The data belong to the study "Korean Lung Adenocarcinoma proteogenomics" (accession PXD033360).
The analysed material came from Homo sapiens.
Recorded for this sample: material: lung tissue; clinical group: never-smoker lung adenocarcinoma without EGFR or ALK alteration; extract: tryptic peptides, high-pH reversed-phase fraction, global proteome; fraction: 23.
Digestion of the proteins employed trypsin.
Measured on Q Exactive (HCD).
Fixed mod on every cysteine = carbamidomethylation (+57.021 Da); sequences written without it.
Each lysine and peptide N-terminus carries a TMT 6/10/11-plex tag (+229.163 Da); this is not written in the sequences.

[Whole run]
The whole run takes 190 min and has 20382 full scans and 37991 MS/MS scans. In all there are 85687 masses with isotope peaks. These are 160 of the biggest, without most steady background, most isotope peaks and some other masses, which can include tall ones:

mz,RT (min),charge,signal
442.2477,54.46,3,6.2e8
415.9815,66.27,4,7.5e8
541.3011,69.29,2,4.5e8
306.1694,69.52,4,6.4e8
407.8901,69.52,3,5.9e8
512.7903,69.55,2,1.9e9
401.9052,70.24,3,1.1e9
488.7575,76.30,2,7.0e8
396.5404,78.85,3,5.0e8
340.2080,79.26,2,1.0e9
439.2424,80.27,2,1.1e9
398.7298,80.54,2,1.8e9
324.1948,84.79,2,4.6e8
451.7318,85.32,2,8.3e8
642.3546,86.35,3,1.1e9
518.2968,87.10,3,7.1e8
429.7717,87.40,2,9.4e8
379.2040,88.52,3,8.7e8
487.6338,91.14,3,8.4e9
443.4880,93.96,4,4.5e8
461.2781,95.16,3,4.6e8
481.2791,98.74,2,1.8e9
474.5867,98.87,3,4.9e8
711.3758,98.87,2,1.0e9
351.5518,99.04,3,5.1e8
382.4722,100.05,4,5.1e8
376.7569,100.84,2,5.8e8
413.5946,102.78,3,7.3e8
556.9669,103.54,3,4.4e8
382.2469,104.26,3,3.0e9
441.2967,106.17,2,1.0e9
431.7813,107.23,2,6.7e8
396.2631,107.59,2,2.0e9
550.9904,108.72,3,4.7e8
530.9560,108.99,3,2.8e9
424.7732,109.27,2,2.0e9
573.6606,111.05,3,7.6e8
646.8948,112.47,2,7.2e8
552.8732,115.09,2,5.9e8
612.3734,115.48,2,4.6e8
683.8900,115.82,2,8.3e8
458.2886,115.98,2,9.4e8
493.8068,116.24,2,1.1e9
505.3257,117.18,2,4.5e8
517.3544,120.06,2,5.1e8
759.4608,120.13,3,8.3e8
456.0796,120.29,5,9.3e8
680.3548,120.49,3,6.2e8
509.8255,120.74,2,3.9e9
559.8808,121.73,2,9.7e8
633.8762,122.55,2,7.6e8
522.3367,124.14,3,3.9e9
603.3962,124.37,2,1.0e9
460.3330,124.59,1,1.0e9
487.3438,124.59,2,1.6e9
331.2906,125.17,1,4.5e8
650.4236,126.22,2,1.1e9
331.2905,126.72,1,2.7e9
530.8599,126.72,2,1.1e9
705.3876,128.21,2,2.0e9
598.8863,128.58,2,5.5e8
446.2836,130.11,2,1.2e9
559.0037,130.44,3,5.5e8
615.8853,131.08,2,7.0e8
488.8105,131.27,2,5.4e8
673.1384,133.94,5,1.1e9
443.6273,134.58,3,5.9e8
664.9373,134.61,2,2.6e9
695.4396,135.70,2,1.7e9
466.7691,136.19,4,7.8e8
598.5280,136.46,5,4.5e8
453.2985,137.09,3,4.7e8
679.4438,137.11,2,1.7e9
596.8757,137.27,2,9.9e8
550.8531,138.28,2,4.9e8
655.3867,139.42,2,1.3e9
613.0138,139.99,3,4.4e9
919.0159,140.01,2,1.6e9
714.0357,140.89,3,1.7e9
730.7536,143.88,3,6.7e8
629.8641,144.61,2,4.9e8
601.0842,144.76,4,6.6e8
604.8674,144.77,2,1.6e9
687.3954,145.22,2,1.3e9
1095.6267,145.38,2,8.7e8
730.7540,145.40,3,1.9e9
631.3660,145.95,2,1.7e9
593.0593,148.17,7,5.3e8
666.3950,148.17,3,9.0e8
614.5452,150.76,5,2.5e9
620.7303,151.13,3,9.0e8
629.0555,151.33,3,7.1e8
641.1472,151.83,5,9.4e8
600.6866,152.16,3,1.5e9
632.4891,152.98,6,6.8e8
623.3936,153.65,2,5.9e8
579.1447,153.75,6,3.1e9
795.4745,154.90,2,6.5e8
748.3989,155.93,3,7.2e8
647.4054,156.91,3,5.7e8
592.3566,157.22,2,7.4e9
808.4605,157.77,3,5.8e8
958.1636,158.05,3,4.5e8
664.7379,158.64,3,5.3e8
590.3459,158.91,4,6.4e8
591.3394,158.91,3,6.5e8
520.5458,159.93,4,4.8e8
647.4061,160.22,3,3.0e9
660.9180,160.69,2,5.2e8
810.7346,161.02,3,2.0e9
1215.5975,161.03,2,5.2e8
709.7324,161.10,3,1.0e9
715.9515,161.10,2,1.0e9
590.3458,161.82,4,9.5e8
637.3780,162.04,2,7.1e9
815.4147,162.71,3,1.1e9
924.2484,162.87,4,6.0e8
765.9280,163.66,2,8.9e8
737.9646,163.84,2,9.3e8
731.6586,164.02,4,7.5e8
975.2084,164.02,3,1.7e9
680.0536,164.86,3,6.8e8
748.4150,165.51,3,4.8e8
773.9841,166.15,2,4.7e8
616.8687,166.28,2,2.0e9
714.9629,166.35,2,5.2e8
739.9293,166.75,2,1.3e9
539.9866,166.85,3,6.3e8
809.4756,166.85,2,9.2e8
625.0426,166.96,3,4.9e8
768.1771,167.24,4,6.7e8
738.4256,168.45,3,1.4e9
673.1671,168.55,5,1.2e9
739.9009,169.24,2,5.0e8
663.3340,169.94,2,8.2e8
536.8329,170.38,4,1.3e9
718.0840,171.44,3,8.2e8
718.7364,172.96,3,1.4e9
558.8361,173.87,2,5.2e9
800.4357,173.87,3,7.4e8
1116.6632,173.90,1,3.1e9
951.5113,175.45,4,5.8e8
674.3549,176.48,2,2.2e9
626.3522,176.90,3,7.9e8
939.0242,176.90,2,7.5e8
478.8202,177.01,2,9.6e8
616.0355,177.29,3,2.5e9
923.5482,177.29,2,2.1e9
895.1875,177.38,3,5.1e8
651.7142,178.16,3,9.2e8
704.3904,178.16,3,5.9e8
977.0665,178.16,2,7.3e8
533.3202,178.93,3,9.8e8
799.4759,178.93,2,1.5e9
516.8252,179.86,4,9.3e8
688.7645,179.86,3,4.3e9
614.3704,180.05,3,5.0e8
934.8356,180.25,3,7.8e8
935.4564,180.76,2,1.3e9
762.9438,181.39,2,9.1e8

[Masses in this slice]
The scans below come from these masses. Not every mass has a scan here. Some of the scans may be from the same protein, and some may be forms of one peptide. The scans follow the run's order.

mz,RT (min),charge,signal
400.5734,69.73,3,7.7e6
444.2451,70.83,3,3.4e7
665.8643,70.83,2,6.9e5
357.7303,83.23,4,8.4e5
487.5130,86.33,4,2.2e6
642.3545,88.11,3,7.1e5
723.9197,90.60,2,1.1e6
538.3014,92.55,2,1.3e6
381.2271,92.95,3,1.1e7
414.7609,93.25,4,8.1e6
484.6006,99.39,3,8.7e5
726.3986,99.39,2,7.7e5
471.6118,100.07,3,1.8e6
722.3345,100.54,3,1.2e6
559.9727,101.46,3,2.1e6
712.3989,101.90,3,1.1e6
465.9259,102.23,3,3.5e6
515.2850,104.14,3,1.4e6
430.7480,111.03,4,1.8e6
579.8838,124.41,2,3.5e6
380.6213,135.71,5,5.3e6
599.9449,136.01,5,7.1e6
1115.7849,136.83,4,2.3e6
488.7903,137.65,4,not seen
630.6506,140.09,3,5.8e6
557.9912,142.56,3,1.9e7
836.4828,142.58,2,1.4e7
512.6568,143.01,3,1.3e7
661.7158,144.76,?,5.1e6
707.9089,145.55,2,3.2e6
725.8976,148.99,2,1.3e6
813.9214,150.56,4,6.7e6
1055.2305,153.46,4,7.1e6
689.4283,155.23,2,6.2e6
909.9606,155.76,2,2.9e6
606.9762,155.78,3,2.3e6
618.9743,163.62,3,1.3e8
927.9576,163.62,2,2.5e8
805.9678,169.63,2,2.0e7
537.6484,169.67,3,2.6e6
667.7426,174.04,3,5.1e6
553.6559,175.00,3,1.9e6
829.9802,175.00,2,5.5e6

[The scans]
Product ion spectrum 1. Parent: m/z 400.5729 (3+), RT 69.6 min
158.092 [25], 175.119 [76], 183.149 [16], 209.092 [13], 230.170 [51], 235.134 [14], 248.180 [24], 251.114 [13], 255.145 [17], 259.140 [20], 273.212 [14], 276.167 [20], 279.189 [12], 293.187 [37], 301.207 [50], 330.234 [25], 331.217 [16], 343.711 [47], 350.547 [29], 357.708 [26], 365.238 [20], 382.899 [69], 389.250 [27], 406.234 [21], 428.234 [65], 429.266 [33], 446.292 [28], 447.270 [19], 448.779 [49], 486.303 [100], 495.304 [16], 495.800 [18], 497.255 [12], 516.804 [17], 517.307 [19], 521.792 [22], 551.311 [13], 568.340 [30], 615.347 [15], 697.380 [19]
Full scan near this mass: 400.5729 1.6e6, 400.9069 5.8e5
Match: AQREPLTR
Estimated confidence: secure, 99%
Alternative assignments: -
From: Ubiquitin carboxyl-terminal hydrolase 8 (USP8, P40818)
Labelled peaks:
158.092: y1-NH3
175.119: y1
230.170: cleaved tag
259.140: y2-NH3
273.212: a1
276.167: y2
293.187: b3++
301.207: b1
357.708: b4++
389.250: y3
406.234: b5++
429.266: b2
486.303: y4
568.340: b3-NH3
615.347: y5
697.380: b4-NH3

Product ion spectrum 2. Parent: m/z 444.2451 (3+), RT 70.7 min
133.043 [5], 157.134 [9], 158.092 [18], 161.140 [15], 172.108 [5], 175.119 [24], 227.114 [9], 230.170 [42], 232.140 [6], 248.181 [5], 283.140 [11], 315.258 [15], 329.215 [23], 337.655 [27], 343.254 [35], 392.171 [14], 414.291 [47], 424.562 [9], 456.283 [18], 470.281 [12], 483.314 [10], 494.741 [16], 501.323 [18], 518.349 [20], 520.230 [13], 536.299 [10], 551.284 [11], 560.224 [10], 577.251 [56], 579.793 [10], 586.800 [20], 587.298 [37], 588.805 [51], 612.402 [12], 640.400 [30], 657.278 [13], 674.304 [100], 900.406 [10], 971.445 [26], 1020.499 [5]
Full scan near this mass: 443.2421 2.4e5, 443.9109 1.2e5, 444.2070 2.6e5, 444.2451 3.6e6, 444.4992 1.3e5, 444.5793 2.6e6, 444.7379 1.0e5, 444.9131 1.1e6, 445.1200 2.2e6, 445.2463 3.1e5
Match: IASRPGQCGR
Estimated confidence: secure, 99%
Alternative assignments: -
From: Small ribosomal subunit protein eS8 (RPS8, P62241)
Labelled peaks:
133.043: imm C(cam)
158.092: y1-NH3
175.119: y1
230.170: cleaved tag
232.140: y2
283.140: internal PGQ
315.258: a1
329.215: b4++
337.655: y6++
343.254: b1
392.171: y3
414.291: b2
470.281: b7++
483.314: b3-H2O
494.741: y9++
501.323: b3
520.230: y4
560.224: y5-NH3
577.251: y5
640.400: b4-NH3
657.278: y6-NH3
674.304: y6
900.406: y8-NH3
971.445: y9-NH3

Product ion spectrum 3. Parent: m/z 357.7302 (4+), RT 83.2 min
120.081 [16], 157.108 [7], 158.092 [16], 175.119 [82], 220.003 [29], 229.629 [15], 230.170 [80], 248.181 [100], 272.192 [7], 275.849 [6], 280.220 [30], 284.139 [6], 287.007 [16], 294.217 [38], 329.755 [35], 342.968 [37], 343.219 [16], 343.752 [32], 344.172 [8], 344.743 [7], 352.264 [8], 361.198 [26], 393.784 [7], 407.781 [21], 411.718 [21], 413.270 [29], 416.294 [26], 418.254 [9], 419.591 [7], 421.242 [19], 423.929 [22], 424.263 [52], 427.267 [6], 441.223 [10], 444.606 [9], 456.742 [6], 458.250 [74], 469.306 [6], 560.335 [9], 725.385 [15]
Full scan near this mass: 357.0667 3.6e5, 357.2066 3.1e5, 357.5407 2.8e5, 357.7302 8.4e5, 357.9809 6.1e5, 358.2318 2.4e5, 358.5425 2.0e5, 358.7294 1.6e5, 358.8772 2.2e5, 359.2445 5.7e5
Match: KVQRPWR
Estimated confidence: secure, 99%
Alternative assignments: -
From: Propionyl-CoA carboxylase beta chain, mitochondrial (PCCB, P05166)
Labelled peaks:
157.108: y1-H2O
158.092: y1-NH3
175.119: y1
229.629: y3++
230.170: cleaved tag
294.217: b1++
343.752: b2++
344.172: y2-NH3
361.198: y2
407.781: b3++
421.242: y6++
441.223: y3-NH3
458.250: y3
725.385: y5-NH3

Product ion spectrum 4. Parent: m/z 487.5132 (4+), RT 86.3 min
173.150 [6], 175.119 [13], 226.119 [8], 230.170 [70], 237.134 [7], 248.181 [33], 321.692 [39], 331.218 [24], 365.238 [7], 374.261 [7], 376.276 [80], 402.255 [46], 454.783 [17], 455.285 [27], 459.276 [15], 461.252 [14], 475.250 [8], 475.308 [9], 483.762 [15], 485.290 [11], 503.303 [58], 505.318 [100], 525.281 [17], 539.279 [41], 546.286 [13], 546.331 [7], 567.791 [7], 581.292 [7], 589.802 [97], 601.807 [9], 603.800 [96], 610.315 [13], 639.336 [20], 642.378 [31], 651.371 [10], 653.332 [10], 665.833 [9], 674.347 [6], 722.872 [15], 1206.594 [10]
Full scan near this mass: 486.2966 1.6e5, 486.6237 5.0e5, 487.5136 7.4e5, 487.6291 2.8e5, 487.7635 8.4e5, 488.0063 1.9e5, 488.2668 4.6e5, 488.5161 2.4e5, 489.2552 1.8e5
Match: TATPQQAQEVHEK with a sodium ion in place of a proton (+21.982 Da) (unlocalised)
Estimated confidence: probable, 90%
Alternative assignments: -
From: Triosephosphate isomerase (TPI1, P60174)
Labelled peaks:
226.119: internal PQ
230.170: cleaved tag
237.134: internal VH
321.692: y3++
331.218: b1
374.261: a2
376.276: y1
402.255: b2
475.308: a3
485.290: b3-H2O
503.303: b3
505.318: y2
546.286: y7++
601.807: y8-NH3++
610.315: y8++
642.378: y3
665.833: y9-NH3++
674.347: y9++
722.872: y10++
1206.594: b9

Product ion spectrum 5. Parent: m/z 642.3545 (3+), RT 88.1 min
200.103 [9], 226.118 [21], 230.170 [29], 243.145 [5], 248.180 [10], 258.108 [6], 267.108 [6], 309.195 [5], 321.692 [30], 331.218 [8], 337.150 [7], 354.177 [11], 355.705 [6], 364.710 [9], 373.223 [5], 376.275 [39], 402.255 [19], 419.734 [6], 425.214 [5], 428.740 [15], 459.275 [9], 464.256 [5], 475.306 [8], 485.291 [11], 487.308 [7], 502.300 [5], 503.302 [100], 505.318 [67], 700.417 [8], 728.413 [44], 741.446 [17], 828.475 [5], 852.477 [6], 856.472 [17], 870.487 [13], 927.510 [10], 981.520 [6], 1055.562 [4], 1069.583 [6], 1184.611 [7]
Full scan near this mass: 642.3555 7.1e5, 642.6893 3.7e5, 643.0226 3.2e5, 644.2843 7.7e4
Compared with scan 4, this peptide measures about 21.98 Da lighter. Recurring here: that scan's b1, b2, b3, y1, y2 and y3++. Shifted by that mass: scan 4's b9 to 1184.611.
Match: TATPQQAQEVHEK
Estimated confidence: secure, 99%
Alternative assignments: -
From: Triosephosphate isomerase (TPI1, P60174)
Labelled peaks:
200.103: internal QA
226.118: internal PQ
230.170: cleaved tag
258.108: internal QE
267.108: internal HE
321.692: y3++
331.218: b1
354.177: internal PQQ
376.275: y1
402.255: b2
425.214: internal PQQA
475.306: a3
485.291: b3-H2O
487.308: y2-H2O
503.302: b3
505.318: y2
700.417: a5
728.413: b5
741.446: y4
828.475: a6
852.477: y5-H2O
856.472: b6
870.487: y5
927.510: b7
981.520: y6-NH3
1055.562: b8
1069.583: y7
1184.611: b9

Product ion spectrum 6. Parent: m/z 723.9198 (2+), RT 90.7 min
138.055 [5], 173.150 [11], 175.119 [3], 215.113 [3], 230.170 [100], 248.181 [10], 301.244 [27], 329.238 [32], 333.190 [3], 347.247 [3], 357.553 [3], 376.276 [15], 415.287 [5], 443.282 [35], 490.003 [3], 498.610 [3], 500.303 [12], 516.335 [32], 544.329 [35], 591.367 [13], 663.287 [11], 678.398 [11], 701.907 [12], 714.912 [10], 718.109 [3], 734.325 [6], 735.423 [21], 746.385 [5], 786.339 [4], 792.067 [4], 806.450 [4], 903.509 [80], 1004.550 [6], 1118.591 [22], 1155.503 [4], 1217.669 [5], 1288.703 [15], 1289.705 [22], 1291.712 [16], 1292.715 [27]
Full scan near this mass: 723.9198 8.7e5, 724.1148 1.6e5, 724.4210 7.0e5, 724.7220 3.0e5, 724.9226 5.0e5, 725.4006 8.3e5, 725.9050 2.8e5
Match: VNTPAGSSQK
Estimated confidence: secure, 99%
Alternative assignments: -
From: Vacuolar protein sorting-associated protein 72 homolog (VPS72, Q15906)
Labelled peaks:
230.170: cleaved tag
301.244: a1
329.238: b1
376.276: y1
415.287: a2
443.282: b2
516.335: a3
544.329: b3
591.367: y3
678.398: y4
714.912: parent-H2O++
735.423: y5
806.450: y6
903.509: y7
1004.550: y8
1118.591: y9

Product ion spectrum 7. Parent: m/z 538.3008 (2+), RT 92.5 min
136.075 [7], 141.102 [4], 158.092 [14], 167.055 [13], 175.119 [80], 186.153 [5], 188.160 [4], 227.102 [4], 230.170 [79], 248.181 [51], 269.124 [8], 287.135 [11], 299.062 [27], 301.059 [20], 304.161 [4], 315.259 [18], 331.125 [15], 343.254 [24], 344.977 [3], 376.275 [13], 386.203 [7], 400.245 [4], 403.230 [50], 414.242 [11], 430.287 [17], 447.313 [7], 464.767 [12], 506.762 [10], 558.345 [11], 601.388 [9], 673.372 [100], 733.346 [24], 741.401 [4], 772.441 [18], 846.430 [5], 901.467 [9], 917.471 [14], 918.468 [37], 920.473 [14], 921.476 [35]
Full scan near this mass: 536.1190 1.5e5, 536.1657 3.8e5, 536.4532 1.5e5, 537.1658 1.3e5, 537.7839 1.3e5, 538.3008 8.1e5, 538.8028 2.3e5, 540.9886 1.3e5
Match: ISQDVER
Estimated confidence: secure, 99%
Alternative assignments: -
From: Lysosomal cobalamin transporter ABCD4 (ABCD4, O14678)
Labelled peaks:
158.092: y1-NH3
175.119: y1
230.170: cleaved tag
287.135: y2-NH3
304.161: y2
315.259: a1
331.125: internal SQD
343.254: b1
386.203: y3-NH3
403.230: y3
430.287: b2
558.345: b3
673.372: b4
733.346: y6
772.441: b5

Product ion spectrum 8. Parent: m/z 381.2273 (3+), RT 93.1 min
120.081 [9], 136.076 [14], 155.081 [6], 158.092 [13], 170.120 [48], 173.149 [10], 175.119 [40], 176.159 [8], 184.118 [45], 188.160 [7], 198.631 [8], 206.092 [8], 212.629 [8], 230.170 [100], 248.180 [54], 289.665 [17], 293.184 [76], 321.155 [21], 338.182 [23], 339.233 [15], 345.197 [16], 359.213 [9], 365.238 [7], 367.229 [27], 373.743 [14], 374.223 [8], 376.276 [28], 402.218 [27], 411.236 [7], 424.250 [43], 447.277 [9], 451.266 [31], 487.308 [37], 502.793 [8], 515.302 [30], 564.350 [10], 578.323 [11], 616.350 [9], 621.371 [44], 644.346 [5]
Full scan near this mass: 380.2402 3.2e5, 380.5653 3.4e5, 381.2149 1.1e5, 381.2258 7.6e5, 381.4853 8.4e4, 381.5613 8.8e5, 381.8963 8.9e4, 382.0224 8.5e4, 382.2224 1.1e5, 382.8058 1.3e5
Match: HGPGLIYR
Estimated confidence: secure, 99%
Alternative assignments: -
From: Alpha-2-HS-glycoprotein (AHSG, P02765)
Labelled peaks:
136.076: imm Y
158.092: y1-NH3
175.119: y1
184.118: b1++
212.629: b2++
230.170: cleaved tag
289.665: b4++
321.155: y2-NH3
338.182: y2
339.233: a1
367.229: b1
424.250: b2
451.266: y3
564.350: y4
578.323: b4
621.371: y5

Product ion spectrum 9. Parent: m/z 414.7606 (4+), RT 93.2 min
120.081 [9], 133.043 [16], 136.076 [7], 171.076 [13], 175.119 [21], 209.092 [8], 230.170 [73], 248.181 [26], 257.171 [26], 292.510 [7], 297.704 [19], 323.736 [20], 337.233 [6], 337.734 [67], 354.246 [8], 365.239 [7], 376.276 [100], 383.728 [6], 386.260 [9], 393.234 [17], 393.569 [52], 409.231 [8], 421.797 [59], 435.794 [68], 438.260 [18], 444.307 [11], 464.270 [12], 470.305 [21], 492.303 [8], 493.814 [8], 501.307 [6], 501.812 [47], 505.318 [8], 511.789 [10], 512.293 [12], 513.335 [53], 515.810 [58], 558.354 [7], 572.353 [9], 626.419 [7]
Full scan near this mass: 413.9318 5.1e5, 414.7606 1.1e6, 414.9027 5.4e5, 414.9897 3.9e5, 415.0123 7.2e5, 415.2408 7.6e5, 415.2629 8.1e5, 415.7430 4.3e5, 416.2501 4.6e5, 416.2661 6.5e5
Match: SKPVCIHK
Estimated confidence: secure, 99%
Alternative assignments: -
From: Schlafen family member 5 (SLFN5, Q08AF3)
Labelled peaks:
133.043: imm C(cam)
230.170: cleaved tag
257.171: y2++
337.734: b2++
376.276: y1
386.260: b3++
435.794: b4++
513.335: y2
515.810: b5++
572.353: b6++
626.419: y3

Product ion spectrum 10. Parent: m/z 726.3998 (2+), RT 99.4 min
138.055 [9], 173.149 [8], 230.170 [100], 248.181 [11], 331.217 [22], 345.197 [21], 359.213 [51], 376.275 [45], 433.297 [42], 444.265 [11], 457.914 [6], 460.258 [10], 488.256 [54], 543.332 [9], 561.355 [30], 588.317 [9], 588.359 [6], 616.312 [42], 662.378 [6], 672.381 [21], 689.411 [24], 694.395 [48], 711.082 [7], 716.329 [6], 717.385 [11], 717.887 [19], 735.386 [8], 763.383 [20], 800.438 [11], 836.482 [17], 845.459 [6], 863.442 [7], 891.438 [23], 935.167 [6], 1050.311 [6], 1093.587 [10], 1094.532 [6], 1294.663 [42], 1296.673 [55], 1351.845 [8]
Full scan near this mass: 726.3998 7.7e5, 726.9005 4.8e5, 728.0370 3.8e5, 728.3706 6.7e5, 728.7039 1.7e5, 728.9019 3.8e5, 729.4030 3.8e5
Match: EEQFQQGK
Estimated confidence: secure, 99%
Alternative assignments: -
From: Small ribosomal subunit protein eS8 (RPS8, P62241)
Labelled peaks:
230.170: cleaved tag
331.217: a1
359.213: b1
376.275: y1
433.297: y2
460.258: a2
488.256: b2
561.355: y3
588.317: a3
616.312: b3
672.381: y4-NH3
689.411: y4
717.385: parent-H2O++
717.887: parent-NH3++
735.386: a4
763.383: b4
836.482: y5
863.442: a5
891.438: b5
1093.587: y7

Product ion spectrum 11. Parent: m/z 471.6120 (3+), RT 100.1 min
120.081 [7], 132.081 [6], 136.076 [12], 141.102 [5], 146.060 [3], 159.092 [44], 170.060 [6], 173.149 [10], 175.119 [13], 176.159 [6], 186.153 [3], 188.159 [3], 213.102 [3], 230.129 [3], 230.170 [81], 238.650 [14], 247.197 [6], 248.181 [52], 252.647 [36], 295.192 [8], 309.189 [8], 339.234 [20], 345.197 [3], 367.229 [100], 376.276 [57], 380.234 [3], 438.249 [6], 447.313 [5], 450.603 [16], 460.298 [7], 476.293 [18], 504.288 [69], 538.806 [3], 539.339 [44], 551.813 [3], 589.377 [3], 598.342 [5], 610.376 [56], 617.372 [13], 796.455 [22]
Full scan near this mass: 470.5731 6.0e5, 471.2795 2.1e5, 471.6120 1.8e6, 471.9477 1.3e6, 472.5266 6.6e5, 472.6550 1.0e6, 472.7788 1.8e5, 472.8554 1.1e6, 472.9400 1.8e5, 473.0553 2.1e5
Match: HHLWAYK
Estimated confidence: secure, 99%
Alternative assignments: -
From: Protein NipSnap homolog 1 (NIPSNAP1, Q9BPW8)
Labelled peaks:
136.076: imm Y
159.092: imm W
230.170: cleaved tag
252.647: b2++
309.189: b3++
339.234: a1
367.229: b1
376.276: y1
476.293: a2
504.288: b2
539.339: y2
589.377: a3
610.376: y3
617.372: b3
796.455: y4

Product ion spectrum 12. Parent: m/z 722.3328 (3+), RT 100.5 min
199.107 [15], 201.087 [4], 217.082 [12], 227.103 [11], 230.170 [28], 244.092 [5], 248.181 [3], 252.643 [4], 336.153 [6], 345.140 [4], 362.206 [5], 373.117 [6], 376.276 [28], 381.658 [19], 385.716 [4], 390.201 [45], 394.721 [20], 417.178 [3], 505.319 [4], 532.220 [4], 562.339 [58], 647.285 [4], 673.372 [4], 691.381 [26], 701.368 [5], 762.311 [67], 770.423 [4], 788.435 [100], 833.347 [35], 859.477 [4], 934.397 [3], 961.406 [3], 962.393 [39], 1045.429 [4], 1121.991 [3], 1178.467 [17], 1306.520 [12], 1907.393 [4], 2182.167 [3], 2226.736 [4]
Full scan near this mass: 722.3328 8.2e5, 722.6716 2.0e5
Match: CPCDAETDQAPEGEK
Estimated confidence: secure, 99%
Alternative assignments: -
From: Palmitoyltransferase ZDHHC6 (ZDHHC6, Q9H6R6)
Labelled peaks:
199.107: internal PE-CO
201.087: internal AE
217.082: internal TD
227.103: internal PE
230.170: cleaved tag
244.092: internal DQ
345.140: internal TDQ
362.206: a1
373.117: internal PCD
376.276: y1
385.716: y5-H2O++
390.201: b1
394.721: y5++
505.319: y2
562.339: y3
647.285: b3
673.372: y4-H2O
691.381: y4
762.311: b4
770.423: y5-H2O
788.435: y5
833.347: b5
859.477: y6
934.397: a6
962.393: b6
1045.429: b7-H2O
1178.467: b8
1306.520: b9

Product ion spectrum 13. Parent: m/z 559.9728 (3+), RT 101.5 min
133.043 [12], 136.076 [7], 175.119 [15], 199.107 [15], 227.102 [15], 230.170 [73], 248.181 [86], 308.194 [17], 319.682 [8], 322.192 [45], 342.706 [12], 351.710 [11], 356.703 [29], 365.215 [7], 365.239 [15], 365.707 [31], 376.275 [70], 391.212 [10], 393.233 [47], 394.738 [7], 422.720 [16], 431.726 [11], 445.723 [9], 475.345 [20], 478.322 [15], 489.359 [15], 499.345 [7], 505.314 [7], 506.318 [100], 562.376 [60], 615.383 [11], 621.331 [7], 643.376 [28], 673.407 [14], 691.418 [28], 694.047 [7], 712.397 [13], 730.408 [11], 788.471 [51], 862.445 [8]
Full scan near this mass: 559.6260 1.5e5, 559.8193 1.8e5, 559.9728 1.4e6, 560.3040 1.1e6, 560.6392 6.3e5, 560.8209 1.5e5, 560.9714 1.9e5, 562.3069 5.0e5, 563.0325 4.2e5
Match: YLHSCPESVK
Estimated confidence: secure, 99%
Alternative assignments: -
From: 5'-nucleotidase domain-containing protein 1 (NT5DC1, Q5TFE4)
Labelled peaks:
133.043: imm C(cam)
136.076: imm Y
199.107: internal PE-CO
227.102: internal PE
230.170: cleaved tag
322.192: b3++
356.703: b4-H2O++
365.239: a1
365.707: b4++
376.275: y1
393.233: b1
394.738: y5++
445.723: b5++
475.345: y2
478.322: a2
506.318: b2
562.376: y3
615.383: a3
643.376: b3
673.407: y4-H2O
691.418: y4
712.397: b4-H2O
730.408: b4
788.471: y5

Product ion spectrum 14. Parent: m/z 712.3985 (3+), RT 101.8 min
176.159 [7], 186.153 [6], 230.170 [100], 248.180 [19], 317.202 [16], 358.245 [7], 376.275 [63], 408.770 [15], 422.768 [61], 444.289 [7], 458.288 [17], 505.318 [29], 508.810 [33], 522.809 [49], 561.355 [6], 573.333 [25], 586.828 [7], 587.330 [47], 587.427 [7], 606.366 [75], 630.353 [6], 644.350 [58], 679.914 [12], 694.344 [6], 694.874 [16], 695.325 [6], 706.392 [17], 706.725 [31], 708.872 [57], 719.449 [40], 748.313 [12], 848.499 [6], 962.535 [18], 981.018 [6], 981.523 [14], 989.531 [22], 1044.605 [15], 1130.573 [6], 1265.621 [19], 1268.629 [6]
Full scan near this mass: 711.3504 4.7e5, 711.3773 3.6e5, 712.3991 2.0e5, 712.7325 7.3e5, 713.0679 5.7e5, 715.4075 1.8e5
Match: KQEAEENEITEK
Estimated confidence: secure, 99%
Alternative assignments: -
From: Ubiquitin carboxyl-terminal hydrolase 8 (USP8, P40818)
Labelled peaks:
230.170: cleaved tag
358.245: b2++
376.275: y1
422.768: b3++
458.288: b4++
505.318: y2
522.809: b5++
587.330: b6++
587.427: b1
606.366: y3
644.350: b7++
706.392: parent-H2O+++
706.725: parent-NH3+++
708.872: b8++
719.449: y4
848.499: y5
962.535: y6
1044.605: b5

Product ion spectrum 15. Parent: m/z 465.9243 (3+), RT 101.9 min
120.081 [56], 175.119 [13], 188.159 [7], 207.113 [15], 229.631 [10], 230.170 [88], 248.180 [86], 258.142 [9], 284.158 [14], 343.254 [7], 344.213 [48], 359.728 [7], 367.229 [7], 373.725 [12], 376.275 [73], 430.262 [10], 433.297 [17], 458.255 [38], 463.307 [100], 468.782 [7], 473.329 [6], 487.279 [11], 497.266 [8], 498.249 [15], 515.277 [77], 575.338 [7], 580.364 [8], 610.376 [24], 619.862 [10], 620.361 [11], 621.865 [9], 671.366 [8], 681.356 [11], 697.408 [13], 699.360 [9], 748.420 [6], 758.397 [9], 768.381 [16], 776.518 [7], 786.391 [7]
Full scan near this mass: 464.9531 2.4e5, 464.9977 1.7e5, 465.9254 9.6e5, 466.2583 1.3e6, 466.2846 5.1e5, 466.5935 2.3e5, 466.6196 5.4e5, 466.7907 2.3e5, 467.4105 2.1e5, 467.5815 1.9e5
Match: NNGPSSFSK
Estimated confidence: secure, 99%
Alternative assignments: -
From: Integrin alpha-V (ITGAV, P06756)
Labelled peaks:
120.081: imm F
230.170: cleaved tag
344.213: b1
376.275: y1
430.262: a2
458.255: b2
463.307: y2
487.279: a3
497.266: b3-H2O
498.249: b3-NH3
515.277: b3
610.376: y3
671.366: a5
681.356: b5-H2O
697.408: y4
699.360: b5
758.397: a6
768.381: b6-H2O
786.391: b6

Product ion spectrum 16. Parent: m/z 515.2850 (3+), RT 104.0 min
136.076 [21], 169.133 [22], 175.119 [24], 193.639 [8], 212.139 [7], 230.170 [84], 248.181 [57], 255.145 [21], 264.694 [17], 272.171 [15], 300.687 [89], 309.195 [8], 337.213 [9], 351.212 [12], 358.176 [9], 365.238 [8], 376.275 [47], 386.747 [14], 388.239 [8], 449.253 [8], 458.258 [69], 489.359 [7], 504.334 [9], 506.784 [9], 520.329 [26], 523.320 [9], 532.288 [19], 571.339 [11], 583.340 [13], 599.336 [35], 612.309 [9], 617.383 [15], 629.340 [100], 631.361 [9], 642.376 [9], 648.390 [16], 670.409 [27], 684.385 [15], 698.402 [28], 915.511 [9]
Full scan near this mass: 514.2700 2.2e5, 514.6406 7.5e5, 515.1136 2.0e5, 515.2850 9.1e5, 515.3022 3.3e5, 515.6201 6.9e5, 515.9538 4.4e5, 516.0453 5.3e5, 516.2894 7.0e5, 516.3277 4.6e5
Match: RVDTVDPPYPR
Estimated confidence: secure, 99%
Alternative assignments: -
From: Vitronectin (VTN, P04004)
Labelled peaks:
136.076: imm Y
175.119: y1
193.639: b1++
230.170: cleaved tag
255.145: y2-NH3
272.171: y2
300.687: b3++
351.212: b4++
358.176: internal PPY
449.253: b6-H2O++
458.258: b6++
506.784: b7++
532.288: y4
583.340: b3-NH3
612.309: y5-NH3
629.340: y5
684.385: b4-NH3
915.511: b6

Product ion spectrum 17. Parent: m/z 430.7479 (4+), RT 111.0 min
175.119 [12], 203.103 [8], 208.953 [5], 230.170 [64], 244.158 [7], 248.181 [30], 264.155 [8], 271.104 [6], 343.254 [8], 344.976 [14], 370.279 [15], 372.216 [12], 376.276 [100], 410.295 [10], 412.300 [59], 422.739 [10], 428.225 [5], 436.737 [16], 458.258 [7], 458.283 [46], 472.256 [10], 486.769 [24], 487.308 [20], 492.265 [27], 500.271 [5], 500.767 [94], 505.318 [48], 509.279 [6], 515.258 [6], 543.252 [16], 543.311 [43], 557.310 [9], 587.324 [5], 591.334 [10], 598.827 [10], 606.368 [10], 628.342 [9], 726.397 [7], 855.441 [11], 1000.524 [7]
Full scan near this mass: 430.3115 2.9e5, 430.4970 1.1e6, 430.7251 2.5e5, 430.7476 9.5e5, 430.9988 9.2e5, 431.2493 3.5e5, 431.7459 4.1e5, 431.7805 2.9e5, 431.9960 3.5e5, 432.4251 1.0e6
Match: LDEREAGITEK isolated at M+1
Estimated confidence: secure, 99%
Alternative assignments: -
From: Triosephosphate isomerase (TPI1, P60174)
Labelled peaks:
230.170: cleaved tag
244.158: y2-H2O++
343.254: b1
372.216: b4++
376.276: y1
428.225: b5-NH3++
436.737: b5++
458.283: b2
472.256: b6++
487.308: y2-H2O
500.767: b7++
505.318: y2
557.310: b8++
587.324: b3
598.827: b9-H2O++
606.368: y3
726.397: b4-NH3
855.441: b5-NH3
1000.524: b7

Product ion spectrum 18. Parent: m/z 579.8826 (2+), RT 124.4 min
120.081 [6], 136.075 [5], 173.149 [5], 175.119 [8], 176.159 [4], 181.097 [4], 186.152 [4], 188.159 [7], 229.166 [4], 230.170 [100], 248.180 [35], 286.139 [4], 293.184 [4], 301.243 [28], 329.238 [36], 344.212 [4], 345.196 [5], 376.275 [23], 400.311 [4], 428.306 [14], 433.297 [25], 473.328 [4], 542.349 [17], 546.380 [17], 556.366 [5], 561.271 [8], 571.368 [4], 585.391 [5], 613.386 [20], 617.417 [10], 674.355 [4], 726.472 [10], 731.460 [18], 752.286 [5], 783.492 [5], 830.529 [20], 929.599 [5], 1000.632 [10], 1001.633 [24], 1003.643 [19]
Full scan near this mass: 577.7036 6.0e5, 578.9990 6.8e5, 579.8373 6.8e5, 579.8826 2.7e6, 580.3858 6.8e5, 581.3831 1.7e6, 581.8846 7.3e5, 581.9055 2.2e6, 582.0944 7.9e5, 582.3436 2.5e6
Match: VVNALGK
Estimated confidence: secure, 99%
Alternative assignments: -
From: Splicing factor 3B subunit 1 (SF3B1, O75533) (or a close relative)
Labelled peaks:
230.170: cleaved tag
301.243: a1
329.238: b1
376.275: y1
400.311: a2
428.306: b2
433.297: y2
542.349: b3
546.380: y3
571.368: parent-NH3++
585.391: a4
613.386: b4
617.417: y4
726.472: b5
731.460: y5
783.492: b6
830.529: y6

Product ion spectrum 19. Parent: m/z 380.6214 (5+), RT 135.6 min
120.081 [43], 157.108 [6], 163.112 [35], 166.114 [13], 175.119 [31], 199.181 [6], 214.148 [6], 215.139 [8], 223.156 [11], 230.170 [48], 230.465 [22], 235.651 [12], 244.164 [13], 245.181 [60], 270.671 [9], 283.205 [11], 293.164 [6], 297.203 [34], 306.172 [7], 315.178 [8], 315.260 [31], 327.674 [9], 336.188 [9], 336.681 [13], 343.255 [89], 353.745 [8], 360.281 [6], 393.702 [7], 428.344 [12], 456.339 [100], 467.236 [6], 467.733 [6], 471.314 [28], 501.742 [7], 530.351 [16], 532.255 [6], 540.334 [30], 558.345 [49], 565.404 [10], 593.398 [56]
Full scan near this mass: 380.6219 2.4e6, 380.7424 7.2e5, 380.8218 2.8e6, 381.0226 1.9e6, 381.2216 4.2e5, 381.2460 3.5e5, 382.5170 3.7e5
Match: LLHILEFDSDRRR
Estimated confidence: secure, 99%
Alternative assignments: -
From: Phospholipid-transporting ATPase IF (ATP11B, Q9Y2G3)
Labelled peaks:
120.081: imm F
157.108: y1-H2O
163.112: y3+++
166.114: y2++
175.119: y1
230.170: cleaved tag
230.465: y5+++
235.651: y3-NH3++
244.164: y3++
293.164: y4-NH3++
297.203: b3++
315.260: a1
336.188: y5-H2O++
336.681: y5-NH3++
343.255: b1
353.745: b4++
393.702: y6-H2O++
428.344: a2
456.339: b2
467.236: y7-H2O++
467.733: y7-NH3++
532.255: y8-NH3++
565.404: a3
593.398: b3

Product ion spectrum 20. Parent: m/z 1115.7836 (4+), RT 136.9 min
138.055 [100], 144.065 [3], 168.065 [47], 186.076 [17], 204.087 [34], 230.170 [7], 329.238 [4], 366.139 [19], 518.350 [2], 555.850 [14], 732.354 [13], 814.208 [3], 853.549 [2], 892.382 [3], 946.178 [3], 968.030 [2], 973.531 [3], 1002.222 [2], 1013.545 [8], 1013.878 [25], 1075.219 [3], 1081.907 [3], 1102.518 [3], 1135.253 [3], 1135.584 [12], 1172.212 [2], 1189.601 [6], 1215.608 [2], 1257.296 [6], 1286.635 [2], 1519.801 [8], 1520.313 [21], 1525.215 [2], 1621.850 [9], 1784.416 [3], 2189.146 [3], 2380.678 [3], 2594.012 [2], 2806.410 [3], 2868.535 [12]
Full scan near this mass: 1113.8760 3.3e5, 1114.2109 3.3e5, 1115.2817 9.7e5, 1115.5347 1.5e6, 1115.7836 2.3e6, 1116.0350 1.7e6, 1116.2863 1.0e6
Match: VCQDCPLLAPLN(+1622.58)DTRVVHAAK isolated at M+2
Estimated confidence: probable, 90%
Alternative assignments: -
From: Alpha-2-HS-glycoprotein (AHSG, P02765)
Labelled peaks:
138.055: ox HexNAc fragment
144.065: ox HexNAc fragment
168.065: ox HexNAc-2H2O
186.076: ox HexNAc-H2O
204.087: ox HexNAc
230.170: cleaved tag
329.238: b1
366.139: ox HexHexNAc
518.350: y3
555.850: y8++
732.354: b4
853.549: y6
892.382: b5
1013.545: Y1+++
1013.878: Y1+++ M+1
1102.518: b7
1135.253: Y3+++
1135.584: Y3+++ M+1
1215.608: b8
1286.635: b9
1519.801: Y1++
1520.313: Y1++ M+1

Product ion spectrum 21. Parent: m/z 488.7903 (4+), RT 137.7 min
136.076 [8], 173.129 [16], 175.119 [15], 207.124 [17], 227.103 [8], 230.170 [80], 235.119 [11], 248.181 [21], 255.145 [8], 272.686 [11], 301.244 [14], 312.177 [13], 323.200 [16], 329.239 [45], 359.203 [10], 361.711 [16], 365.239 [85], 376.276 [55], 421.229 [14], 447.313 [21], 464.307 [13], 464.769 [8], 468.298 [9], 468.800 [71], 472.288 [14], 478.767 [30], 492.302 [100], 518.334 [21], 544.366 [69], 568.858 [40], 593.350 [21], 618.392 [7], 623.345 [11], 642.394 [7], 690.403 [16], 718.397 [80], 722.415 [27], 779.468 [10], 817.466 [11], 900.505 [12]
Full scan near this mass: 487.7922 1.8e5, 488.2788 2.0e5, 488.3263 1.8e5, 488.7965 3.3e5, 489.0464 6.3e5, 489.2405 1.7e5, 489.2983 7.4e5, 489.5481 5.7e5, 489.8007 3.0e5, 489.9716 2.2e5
Match: HQQVPHILQGLLSPR
Estimated confidence: secure, 99%
Alternative assignments: -
From: Serine/threonine-protein kinase SIK3 (SIK3, Q9Y2K2)
Labelled peaks:
175.119: y1
230.170: cleaved tag
255.145: y2-NH3
312.177: b3++
359.203: y3
361.711: b4++
472.288: y4
478.767: b6++
593.350: b14+++
623.345: b3
642.394: y6
722.415: b4

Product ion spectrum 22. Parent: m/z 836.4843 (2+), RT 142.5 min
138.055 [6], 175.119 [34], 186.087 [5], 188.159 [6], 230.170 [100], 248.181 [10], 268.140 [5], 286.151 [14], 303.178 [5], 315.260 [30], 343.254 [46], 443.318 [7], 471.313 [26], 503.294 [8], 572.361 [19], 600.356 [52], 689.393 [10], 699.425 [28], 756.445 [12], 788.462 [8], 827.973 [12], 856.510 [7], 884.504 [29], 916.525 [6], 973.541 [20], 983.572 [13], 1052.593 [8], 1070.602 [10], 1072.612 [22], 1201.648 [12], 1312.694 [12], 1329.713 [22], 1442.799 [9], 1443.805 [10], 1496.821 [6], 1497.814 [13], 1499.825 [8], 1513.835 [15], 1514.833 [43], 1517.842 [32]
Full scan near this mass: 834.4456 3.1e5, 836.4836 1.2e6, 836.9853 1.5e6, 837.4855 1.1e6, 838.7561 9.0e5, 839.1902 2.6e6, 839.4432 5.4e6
Match: LQEVGQVSVSLQR
Estimated confidence: secure, 99%
Alternative assignments: -
From: Integrin alpha-V (ITGAV, P06756)
Labelled peaks:
175.119: y1
186.087: internal GQ
230.170: cleaved tag
286.151: y2-NH3
303.178: y2
315.260: a1
343.254: b1
443.318: a2
471.313: b2
503.294: y4
572.361: a3
600.356: b3
689.393: y6
699.425: b4
756.445: b5
788.462: y7
827.973: parent-NH3++
856.510: a6
884.504: b6
916.525: y8
973.541: y9
983.572: b7
1052.593: b8-H2O
1070.602: b8
1072.612: y10
1201.648: y11
1312.694: y12-NH3
1329.713: y12

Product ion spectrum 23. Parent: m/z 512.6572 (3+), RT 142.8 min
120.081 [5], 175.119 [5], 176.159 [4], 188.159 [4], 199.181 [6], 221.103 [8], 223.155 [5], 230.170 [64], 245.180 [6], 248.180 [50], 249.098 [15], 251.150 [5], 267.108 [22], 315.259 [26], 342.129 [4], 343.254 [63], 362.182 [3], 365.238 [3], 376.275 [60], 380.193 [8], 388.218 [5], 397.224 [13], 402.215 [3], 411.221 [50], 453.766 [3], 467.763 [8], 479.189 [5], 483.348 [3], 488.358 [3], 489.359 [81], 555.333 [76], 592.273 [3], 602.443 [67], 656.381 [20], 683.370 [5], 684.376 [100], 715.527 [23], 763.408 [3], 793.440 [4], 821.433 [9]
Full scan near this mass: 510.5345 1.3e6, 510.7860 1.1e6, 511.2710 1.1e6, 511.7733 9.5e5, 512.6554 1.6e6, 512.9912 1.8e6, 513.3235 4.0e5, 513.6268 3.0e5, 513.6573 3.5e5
Match: IPDEHLILK
Estimated confidence: secure, 99%
Alternative assignments: -
From: Protein transport protein Sec31A (SEC31A, O94979)
Labelled peaks:
223.155: internal HL-CO
230.170: cleaved tag
245.180: y2++
249.098: internal EH-H2O
251.150: internal HL
267.108: internal EH
315.259: a1
342.129: internal PDE
343.254: b1
362.182: internal EHL-H2O
376.275: y1
380.193: internal EHL
402.215: b5-H2O++
411.221: b5++
467.763: b6++
479.189: internal PDEH
489.359: y2
555.333: b3
592.273: internal PDEHL
602.443: y3
656.381: a4
684.376: b4
715.527: y4
793.440: a5
821.433: b5

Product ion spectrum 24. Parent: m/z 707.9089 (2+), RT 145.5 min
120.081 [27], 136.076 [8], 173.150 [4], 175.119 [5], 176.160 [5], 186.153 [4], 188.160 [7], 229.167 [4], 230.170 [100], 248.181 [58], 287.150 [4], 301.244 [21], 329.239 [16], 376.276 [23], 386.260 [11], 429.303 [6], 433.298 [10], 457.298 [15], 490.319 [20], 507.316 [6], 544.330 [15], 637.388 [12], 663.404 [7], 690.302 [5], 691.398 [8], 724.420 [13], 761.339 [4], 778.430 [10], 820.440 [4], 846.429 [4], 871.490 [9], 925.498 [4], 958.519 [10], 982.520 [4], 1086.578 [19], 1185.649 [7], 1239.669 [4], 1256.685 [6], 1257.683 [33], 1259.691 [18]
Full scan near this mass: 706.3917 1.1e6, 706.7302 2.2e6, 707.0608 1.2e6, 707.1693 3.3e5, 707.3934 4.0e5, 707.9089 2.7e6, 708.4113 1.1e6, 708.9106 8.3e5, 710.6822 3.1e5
Match: VGASFSFGGK
Estimated confidence: secure, 99%
Alternative assignments: -
From: Protein transport protein Sec31A (SEC31A, O94979)
Labelled peaks:
120.081: imm F
230.170: cleaved tag
301.244: a1
329.239: b1
376.276: y1
386.260: b2
429.303: a3
433.298: y2
457.298: b3
490.319: y3
544.330: b4
637.388: y4
663.404: a5
691.398: b5
724.420: y5
778.430: b6
871.490: y6
925.498: b7
958.519: y7
982.520: b8
1086.578: y9

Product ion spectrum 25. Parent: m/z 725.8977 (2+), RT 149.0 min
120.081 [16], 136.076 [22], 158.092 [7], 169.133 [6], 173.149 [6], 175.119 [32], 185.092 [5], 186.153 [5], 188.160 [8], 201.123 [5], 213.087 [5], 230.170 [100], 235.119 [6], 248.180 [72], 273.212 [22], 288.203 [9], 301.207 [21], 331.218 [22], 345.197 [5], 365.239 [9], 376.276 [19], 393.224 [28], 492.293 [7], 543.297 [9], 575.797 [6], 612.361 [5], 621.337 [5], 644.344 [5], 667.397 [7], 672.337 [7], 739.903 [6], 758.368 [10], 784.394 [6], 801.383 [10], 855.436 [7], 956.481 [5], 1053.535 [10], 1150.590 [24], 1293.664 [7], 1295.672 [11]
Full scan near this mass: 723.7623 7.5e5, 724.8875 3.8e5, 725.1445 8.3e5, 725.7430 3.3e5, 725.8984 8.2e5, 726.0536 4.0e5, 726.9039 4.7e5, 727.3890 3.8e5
Match: APPTAYIDFAR
Estimated confidence: secure, 99%
Alternative assignments: -
From: Triosephosphate isomerase (TPI1, P60174)
Labelled peaks:
120.081: imm F
136.076: imm Y
158.092: y1-NH3
175.119: y1
230.170: cleaved tag
273.212: a1
301.207: b1
393.224: y3
575.797: y10++
621.337: y5
667.397: b5
784.394: y6
855.436: y7
956.481: y8
1053.535: y9
1150.590: y10

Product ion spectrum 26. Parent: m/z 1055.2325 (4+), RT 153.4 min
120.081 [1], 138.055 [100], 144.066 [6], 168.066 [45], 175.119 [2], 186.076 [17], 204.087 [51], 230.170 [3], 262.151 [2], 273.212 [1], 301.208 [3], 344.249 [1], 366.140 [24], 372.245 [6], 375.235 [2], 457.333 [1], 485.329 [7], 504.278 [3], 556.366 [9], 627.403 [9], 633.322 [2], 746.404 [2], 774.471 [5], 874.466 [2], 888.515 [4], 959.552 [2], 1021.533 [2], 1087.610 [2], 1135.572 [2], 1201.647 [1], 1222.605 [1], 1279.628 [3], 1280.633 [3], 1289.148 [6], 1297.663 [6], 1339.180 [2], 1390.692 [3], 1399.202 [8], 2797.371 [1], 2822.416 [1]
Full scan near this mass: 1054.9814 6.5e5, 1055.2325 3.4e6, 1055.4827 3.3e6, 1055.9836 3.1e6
Match: unassigned

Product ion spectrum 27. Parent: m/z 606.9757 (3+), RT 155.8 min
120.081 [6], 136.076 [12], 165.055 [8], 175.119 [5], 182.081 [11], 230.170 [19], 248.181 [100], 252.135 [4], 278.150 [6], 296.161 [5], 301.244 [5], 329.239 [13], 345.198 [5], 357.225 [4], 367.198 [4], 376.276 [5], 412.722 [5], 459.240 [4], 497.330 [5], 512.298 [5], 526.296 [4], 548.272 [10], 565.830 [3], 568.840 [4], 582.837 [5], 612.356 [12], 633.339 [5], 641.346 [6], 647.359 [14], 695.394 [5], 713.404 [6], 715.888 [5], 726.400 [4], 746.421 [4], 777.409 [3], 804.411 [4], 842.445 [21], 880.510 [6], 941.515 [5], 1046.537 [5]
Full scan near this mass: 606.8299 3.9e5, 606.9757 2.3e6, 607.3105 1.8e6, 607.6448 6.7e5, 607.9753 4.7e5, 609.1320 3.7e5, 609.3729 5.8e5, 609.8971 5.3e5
Match: VPADTEVVCAPPTAY
Estimated confidence: secure, 99%
Alternative assignments: -
From: Triosephosphate isomerase (TPI1, P60174)
Labelled peaks:
136.076: imm Y
182.081: y1
230.170: cleaved tag
278.150: internal PPT-H2O
296.161: internal PPT
301.244: a1
329.239: b1
367.198: internal APPT
497.330: b3
548.272: y5
612.356: b4
695.394: b5-H2O
713.404: b5
842.445: b6
941.515: b7

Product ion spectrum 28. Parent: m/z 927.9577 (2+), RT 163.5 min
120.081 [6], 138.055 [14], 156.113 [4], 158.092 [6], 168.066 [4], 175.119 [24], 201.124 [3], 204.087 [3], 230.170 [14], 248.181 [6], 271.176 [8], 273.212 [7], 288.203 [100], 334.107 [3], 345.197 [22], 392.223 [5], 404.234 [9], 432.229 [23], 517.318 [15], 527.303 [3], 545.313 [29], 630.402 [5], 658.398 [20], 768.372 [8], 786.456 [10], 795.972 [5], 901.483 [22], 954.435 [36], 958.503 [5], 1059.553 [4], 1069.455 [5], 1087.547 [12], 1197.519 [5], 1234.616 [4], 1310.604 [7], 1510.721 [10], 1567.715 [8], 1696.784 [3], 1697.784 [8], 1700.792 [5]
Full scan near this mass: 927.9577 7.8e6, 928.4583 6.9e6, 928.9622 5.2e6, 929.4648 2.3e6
Match: DSLLQDGEFSMDLR
Estimated confidence: secure, 99%
Alternative assignments: -
From: Profilin-1 (PFN1, P07737)
Labelled peaks:
120.081: imm F
158.092: y1-NH3
175.119: y1
201.124: internal SL
230.170: cleaved tag
271.176: y2-NH3
288.203: y2
334.107: internal SMD
345.197: b1
404.234: a2
432.229: b2
517.318: a3
527.303: b3-H2O
545.313: b3
630.402: a4
658.398: b4
768.372: y6
786.456: b5
901.483: b6
954.435: y8
958.503: b7
1059.553: a8
1069.455: y9
1087.547: b8
1197.519: y10
1234.616: b9
1310.604: y11
1510.721: y13
1567.715: b12

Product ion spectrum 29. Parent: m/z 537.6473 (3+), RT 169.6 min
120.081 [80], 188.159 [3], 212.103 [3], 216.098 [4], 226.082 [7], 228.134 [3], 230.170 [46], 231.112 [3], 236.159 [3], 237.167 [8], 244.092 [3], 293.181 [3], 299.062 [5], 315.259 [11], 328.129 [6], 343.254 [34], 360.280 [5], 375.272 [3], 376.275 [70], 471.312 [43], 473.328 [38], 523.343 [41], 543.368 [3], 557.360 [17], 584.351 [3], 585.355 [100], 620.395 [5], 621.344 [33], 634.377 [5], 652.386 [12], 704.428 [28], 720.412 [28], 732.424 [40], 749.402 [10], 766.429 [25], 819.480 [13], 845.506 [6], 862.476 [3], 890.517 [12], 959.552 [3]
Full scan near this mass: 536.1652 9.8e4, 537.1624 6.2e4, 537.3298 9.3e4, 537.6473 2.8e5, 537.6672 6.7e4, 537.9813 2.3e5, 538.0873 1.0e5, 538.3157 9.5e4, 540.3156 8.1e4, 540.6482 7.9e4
Match: IQNFLNEFK
Estimated confidence: secure, 99%
Alternative assignments: -
From: Uncharacterized protein CXorf38 (CXorf38, Q8TB03)
Labelled peaks:
120.081: imm F
216.098: internal NE-CO
226.082: internal NE-H2O
228.134: internal LN
230.170: cleaved tag
244.092: internal NE
315.259: a1
343.254: b1
376.275: y1
471.312: b2
523.343: y2
557.360: a3
585.355: b3
634.377: y3-H2O
652.386: y3
704.428: a4
732.424: b4
749.402: y4-NH3
766.429: y4
845.506: b5
959.552: b6
Looks chimeric with: LYDVVAVFPK/3 at m/z 537.00, with y2 473.328, y3 620.395, b3 621.344, b4 720.412, b5 819.480, b6 890.517

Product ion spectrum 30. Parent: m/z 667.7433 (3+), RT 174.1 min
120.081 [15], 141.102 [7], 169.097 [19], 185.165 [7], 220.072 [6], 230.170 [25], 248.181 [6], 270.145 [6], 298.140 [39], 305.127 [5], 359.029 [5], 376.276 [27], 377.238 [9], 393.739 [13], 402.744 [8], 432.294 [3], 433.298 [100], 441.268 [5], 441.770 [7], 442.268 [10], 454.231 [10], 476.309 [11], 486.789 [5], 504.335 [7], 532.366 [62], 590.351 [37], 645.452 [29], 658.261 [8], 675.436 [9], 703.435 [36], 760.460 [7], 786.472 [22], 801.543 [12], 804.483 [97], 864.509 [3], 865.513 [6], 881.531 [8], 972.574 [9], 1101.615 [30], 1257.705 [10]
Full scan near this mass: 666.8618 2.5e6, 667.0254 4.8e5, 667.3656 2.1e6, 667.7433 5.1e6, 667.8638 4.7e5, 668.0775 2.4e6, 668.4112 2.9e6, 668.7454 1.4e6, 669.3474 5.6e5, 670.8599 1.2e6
Match: FVNITPAEVGVLVGK
Estimated confidence: secure, 99%
Alternative assignments: -
From: Profilin-1 (PFN1, P07737)
Labelled peaks:
120.081: imm F
141.102: internal PA-CO
169.097: internal PA
230.170: cleaved tag
270.145: internal TPA
298.140: internal PAE
376.276: y1
377.238: b1
433.298: y2
454.231: internal PAEVG
476.309: b2
532.366: y3
590.351: b3
645.452: y4
675.436: a4
703.435: b4
786.472: b5-H2O
801.543: y6
804.483: b5
972.574: b7
1101.615: b8
1257.705: b10

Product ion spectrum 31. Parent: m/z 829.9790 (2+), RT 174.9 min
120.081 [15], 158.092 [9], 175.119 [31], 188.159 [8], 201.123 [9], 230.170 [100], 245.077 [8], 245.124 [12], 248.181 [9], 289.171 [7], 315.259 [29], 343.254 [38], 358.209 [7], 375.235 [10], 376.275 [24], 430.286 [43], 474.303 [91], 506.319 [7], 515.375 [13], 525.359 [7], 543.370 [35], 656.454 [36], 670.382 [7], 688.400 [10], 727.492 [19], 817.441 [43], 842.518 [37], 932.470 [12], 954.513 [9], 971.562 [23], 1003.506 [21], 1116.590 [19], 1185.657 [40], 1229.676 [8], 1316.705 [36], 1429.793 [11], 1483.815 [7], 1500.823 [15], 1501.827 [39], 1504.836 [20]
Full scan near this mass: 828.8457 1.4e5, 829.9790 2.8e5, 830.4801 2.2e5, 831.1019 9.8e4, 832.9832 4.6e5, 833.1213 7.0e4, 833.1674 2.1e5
Match: LSLLADEVDVLSR
Estimated confidence: secure, 99%
Alternative assignments: -
From: Myotubularin-related protein 10 (MTMR10, Q9NXD2)
Labelled peaks:
158.092: y1-NH3
175.119: y1
201.123: internal SL
230.170: cleaved tag
245.077: internal DE
245.124: y2-NH3
315.259: a1
343.254: b1
358.209: y3-NH3
375.235: y3
430.286: b2
474.303: y4
515.375: a3
525.359: b3-H2O
543.370: b3
656.454: b4
670.382: y6-H2O
688.400: y6
727.492: b5
817.441: y7
842.518: b6
932.470: y8
971.562: b7
1003.506: y9
1116.590: y10
1185.657: b9
1229.676: y11
1316.705: y12

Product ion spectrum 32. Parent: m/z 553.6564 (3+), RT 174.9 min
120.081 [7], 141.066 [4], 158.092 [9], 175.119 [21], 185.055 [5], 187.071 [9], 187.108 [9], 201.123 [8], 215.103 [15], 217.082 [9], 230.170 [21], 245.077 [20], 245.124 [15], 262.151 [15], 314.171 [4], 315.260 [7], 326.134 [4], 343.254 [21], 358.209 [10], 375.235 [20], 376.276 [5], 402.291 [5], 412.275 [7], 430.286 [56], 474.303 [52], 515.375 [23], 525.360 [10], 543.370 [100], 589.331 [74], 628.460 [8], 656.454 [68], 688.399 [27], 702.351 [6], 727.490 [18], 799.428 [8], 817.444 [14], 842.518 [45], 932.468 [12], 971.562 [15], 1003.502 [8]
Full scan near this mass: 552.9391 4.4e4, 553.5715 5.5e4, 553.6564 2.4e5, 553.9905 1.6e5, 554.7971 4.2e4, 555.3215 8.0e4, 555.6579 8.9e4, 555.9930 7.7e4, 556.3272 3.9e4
The same neutral mass as scan 31, at another charge and at about the same time. Recurring here: scan 31's b7, y1, y3, y4, y6, y7, y8 and y9.
Match: LSLLADEVDVLSR
Estimated confidence: secure, 99%
Alternative assignments: -
From: Myotubularin-related protein 10 (MTMR10, Q9NXD2)
Labelled peaks:
158.092: y1-NH3
175.119: y1
187.071: internal AD
187.108: internal VD-CO
201.123: internal SL
215.103: internal VD
217.082: internal DE-CO
230.170: cleaved tag
245.077: internal DE
245.124: y2-NH3
262.151: y2
314.171: internal VDV
315.260: a1
343.254: b1
358.209: y3-NH3
375.235: y3
402.291: a2
412.275: b2-H2O
430.286: b2
474.303: y4
515.375: a3
525.360: b3-H2O
543.370: b3
589.331: y5
628.460: a4
656.454: b4
688.399: y6
727.490: b5
799.428: y7-H2O
817.444: y7
842.518: b6
932.468: y8
971.562: b7
1003.502: y9

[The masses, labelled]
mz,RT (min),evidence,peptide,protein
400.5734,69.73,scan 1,AQREPLTR,USP8
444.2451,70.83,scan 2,IASRPGQCGR,RPS8
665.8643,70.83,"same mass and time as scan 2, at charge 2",IASRPGQCGR,RPS8
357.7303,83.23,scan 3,KVQRPWR,PCCB
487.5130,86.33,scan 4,"TATPQQAQEVHEK, carrying a sodium ion in place of a proton (+21.982 Da) at an undetermined site",TPI1
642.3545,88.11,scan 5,TATPQQAQEVHEK,TPI1
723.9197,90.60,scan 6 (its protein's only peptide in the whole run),VNTPAGSSQK,VPS72 (rests on one peptide)
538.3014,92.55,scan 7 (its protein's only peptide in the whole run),ISQDVER,ABCD4 (rests on one peptide)
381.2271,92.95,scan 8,HGPGLIYR,AHSG
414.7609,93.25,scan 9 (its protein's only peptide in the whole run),SKPVCIHK,SLFN5 (rests on one peptide)
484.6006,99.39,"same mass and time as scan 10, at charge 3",EEQFQQGK,RPS8
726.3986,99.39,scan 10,EEQFQQGK,RPS8
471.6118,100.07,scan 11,HHLWAYK,NIPSNAP1
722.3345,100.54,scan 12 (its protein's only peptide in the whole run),CPCDAETDQAPEGEK,ZDHHC6 (rests on one peptide)
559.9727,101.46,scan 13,YLHSCPESVK,NT5DC1
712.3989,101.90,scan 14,KQEAEENEITEK,USP8
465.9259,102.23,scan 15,NNGPSSFSK,ITGAV
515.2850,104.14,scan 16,RVDTVDPPYPR,VTN
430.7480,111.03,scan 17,LDEREAGITEK isolated at M+1,TPI1
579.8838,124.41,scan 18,VVNALGK,SF3B1 (or a close relative)
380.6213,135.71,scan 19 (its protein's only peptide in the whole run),LLHILEFDSDRRR,ATP11B (rests on one peptide)
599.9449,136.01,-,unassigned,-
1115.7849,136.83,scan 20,VCQDCPLLAPLN(+1622.58)DTRVVHAAK isolated at M+2,AHSG
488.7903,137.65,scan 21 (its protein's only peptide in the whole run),HQQVPHILQGLLSPR,SIK3 (rests on one peptide)
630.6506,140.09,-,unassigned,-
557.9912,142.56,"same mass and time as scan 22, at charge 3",LQEVGQVSVSLQR,ITGAV
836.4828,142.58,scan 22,LQEVGQVSVSLQR,ITGAV
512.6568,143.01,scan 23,IPDEHLILK,SEC31A
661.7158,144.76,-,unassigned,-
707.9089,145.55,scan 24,VGASFSFGGK,SEC31A
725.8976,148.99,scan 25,APPTAYIDFAR,TPI1
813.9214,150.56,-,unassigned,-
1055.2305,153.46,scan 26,unassigned,-
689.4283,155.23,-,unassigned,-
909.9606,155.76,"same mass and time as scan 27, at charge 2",VPADTEVVCAPPTAY,TPI1
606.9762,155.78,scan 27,VPADTEVVCAPPTAY,TPI1
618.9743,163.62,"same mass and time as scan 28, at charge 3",DSLLQDGEFSMDLR,PFN1
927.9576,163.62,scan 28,DSLLQDGEFSMDLR,PFN1
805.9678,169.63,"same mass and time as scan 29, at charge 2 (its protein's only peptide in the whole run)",IQNFLNEFK,CXorf38 (rests on one peptide)
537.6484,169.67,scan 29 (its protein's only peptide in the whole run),IQNFLNEFK,CXorf38 (rests on one peptide)
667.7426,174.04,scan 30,FVNITPAEVGVLVGK,PFN1
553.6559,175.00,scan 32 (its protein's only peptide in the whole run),LSLLADEVDVLSR,MTMR10 (rests on one peptide)
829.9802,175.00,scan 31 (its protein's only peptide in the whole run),LSLLADEVDVLSR,MTMR10 (rests on one peptide)

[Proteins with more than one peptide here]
- Scans 1 and 14: 2 peptides of Ubiquitin carboxyl-terminal hydrolase 8 (USP8, P40818). These scans cover residues 506-517 and 631-638 of its 1118 residues.
- Scans 2 and 10: 2 peptides of Small ribosomal subunit protein eS8 (RPS8, P62241). These scans cover residues 163-170 and 175-184 of its 208 residues.
- Scans 4, 5, 17, 25 and 27: 4 peptides of Triosephosphate isomerase (TPI1, P60174). These scans cover residues 34-53, 132-142 and 176-188 of its 249 residues.
- Scans 8 and 20: 2 peptides of Alpha-2-HS-glycoprotein (AHSG, P02765). These scans cover residues 21-28 and 145-165 of its 367 residues.
- Scans 15 and 22: 2 peptides of Integrin alpha-V (ITGAV, P06756). These scans cover residues 339-351 and 814-822 of its 1048 residues.
- Scans 23 and 24: 2 peptides of Protein transport protein Sec31A (SEC31A, O94979). These scans cover residues 394-403 and 1112-1120 of its 1220 residues.
- Scans 28 and 30: 2 peptides of Profilin-1 (PFN1, P07737). These scans cover residues 40-54 and 76-89 of its 140 residues.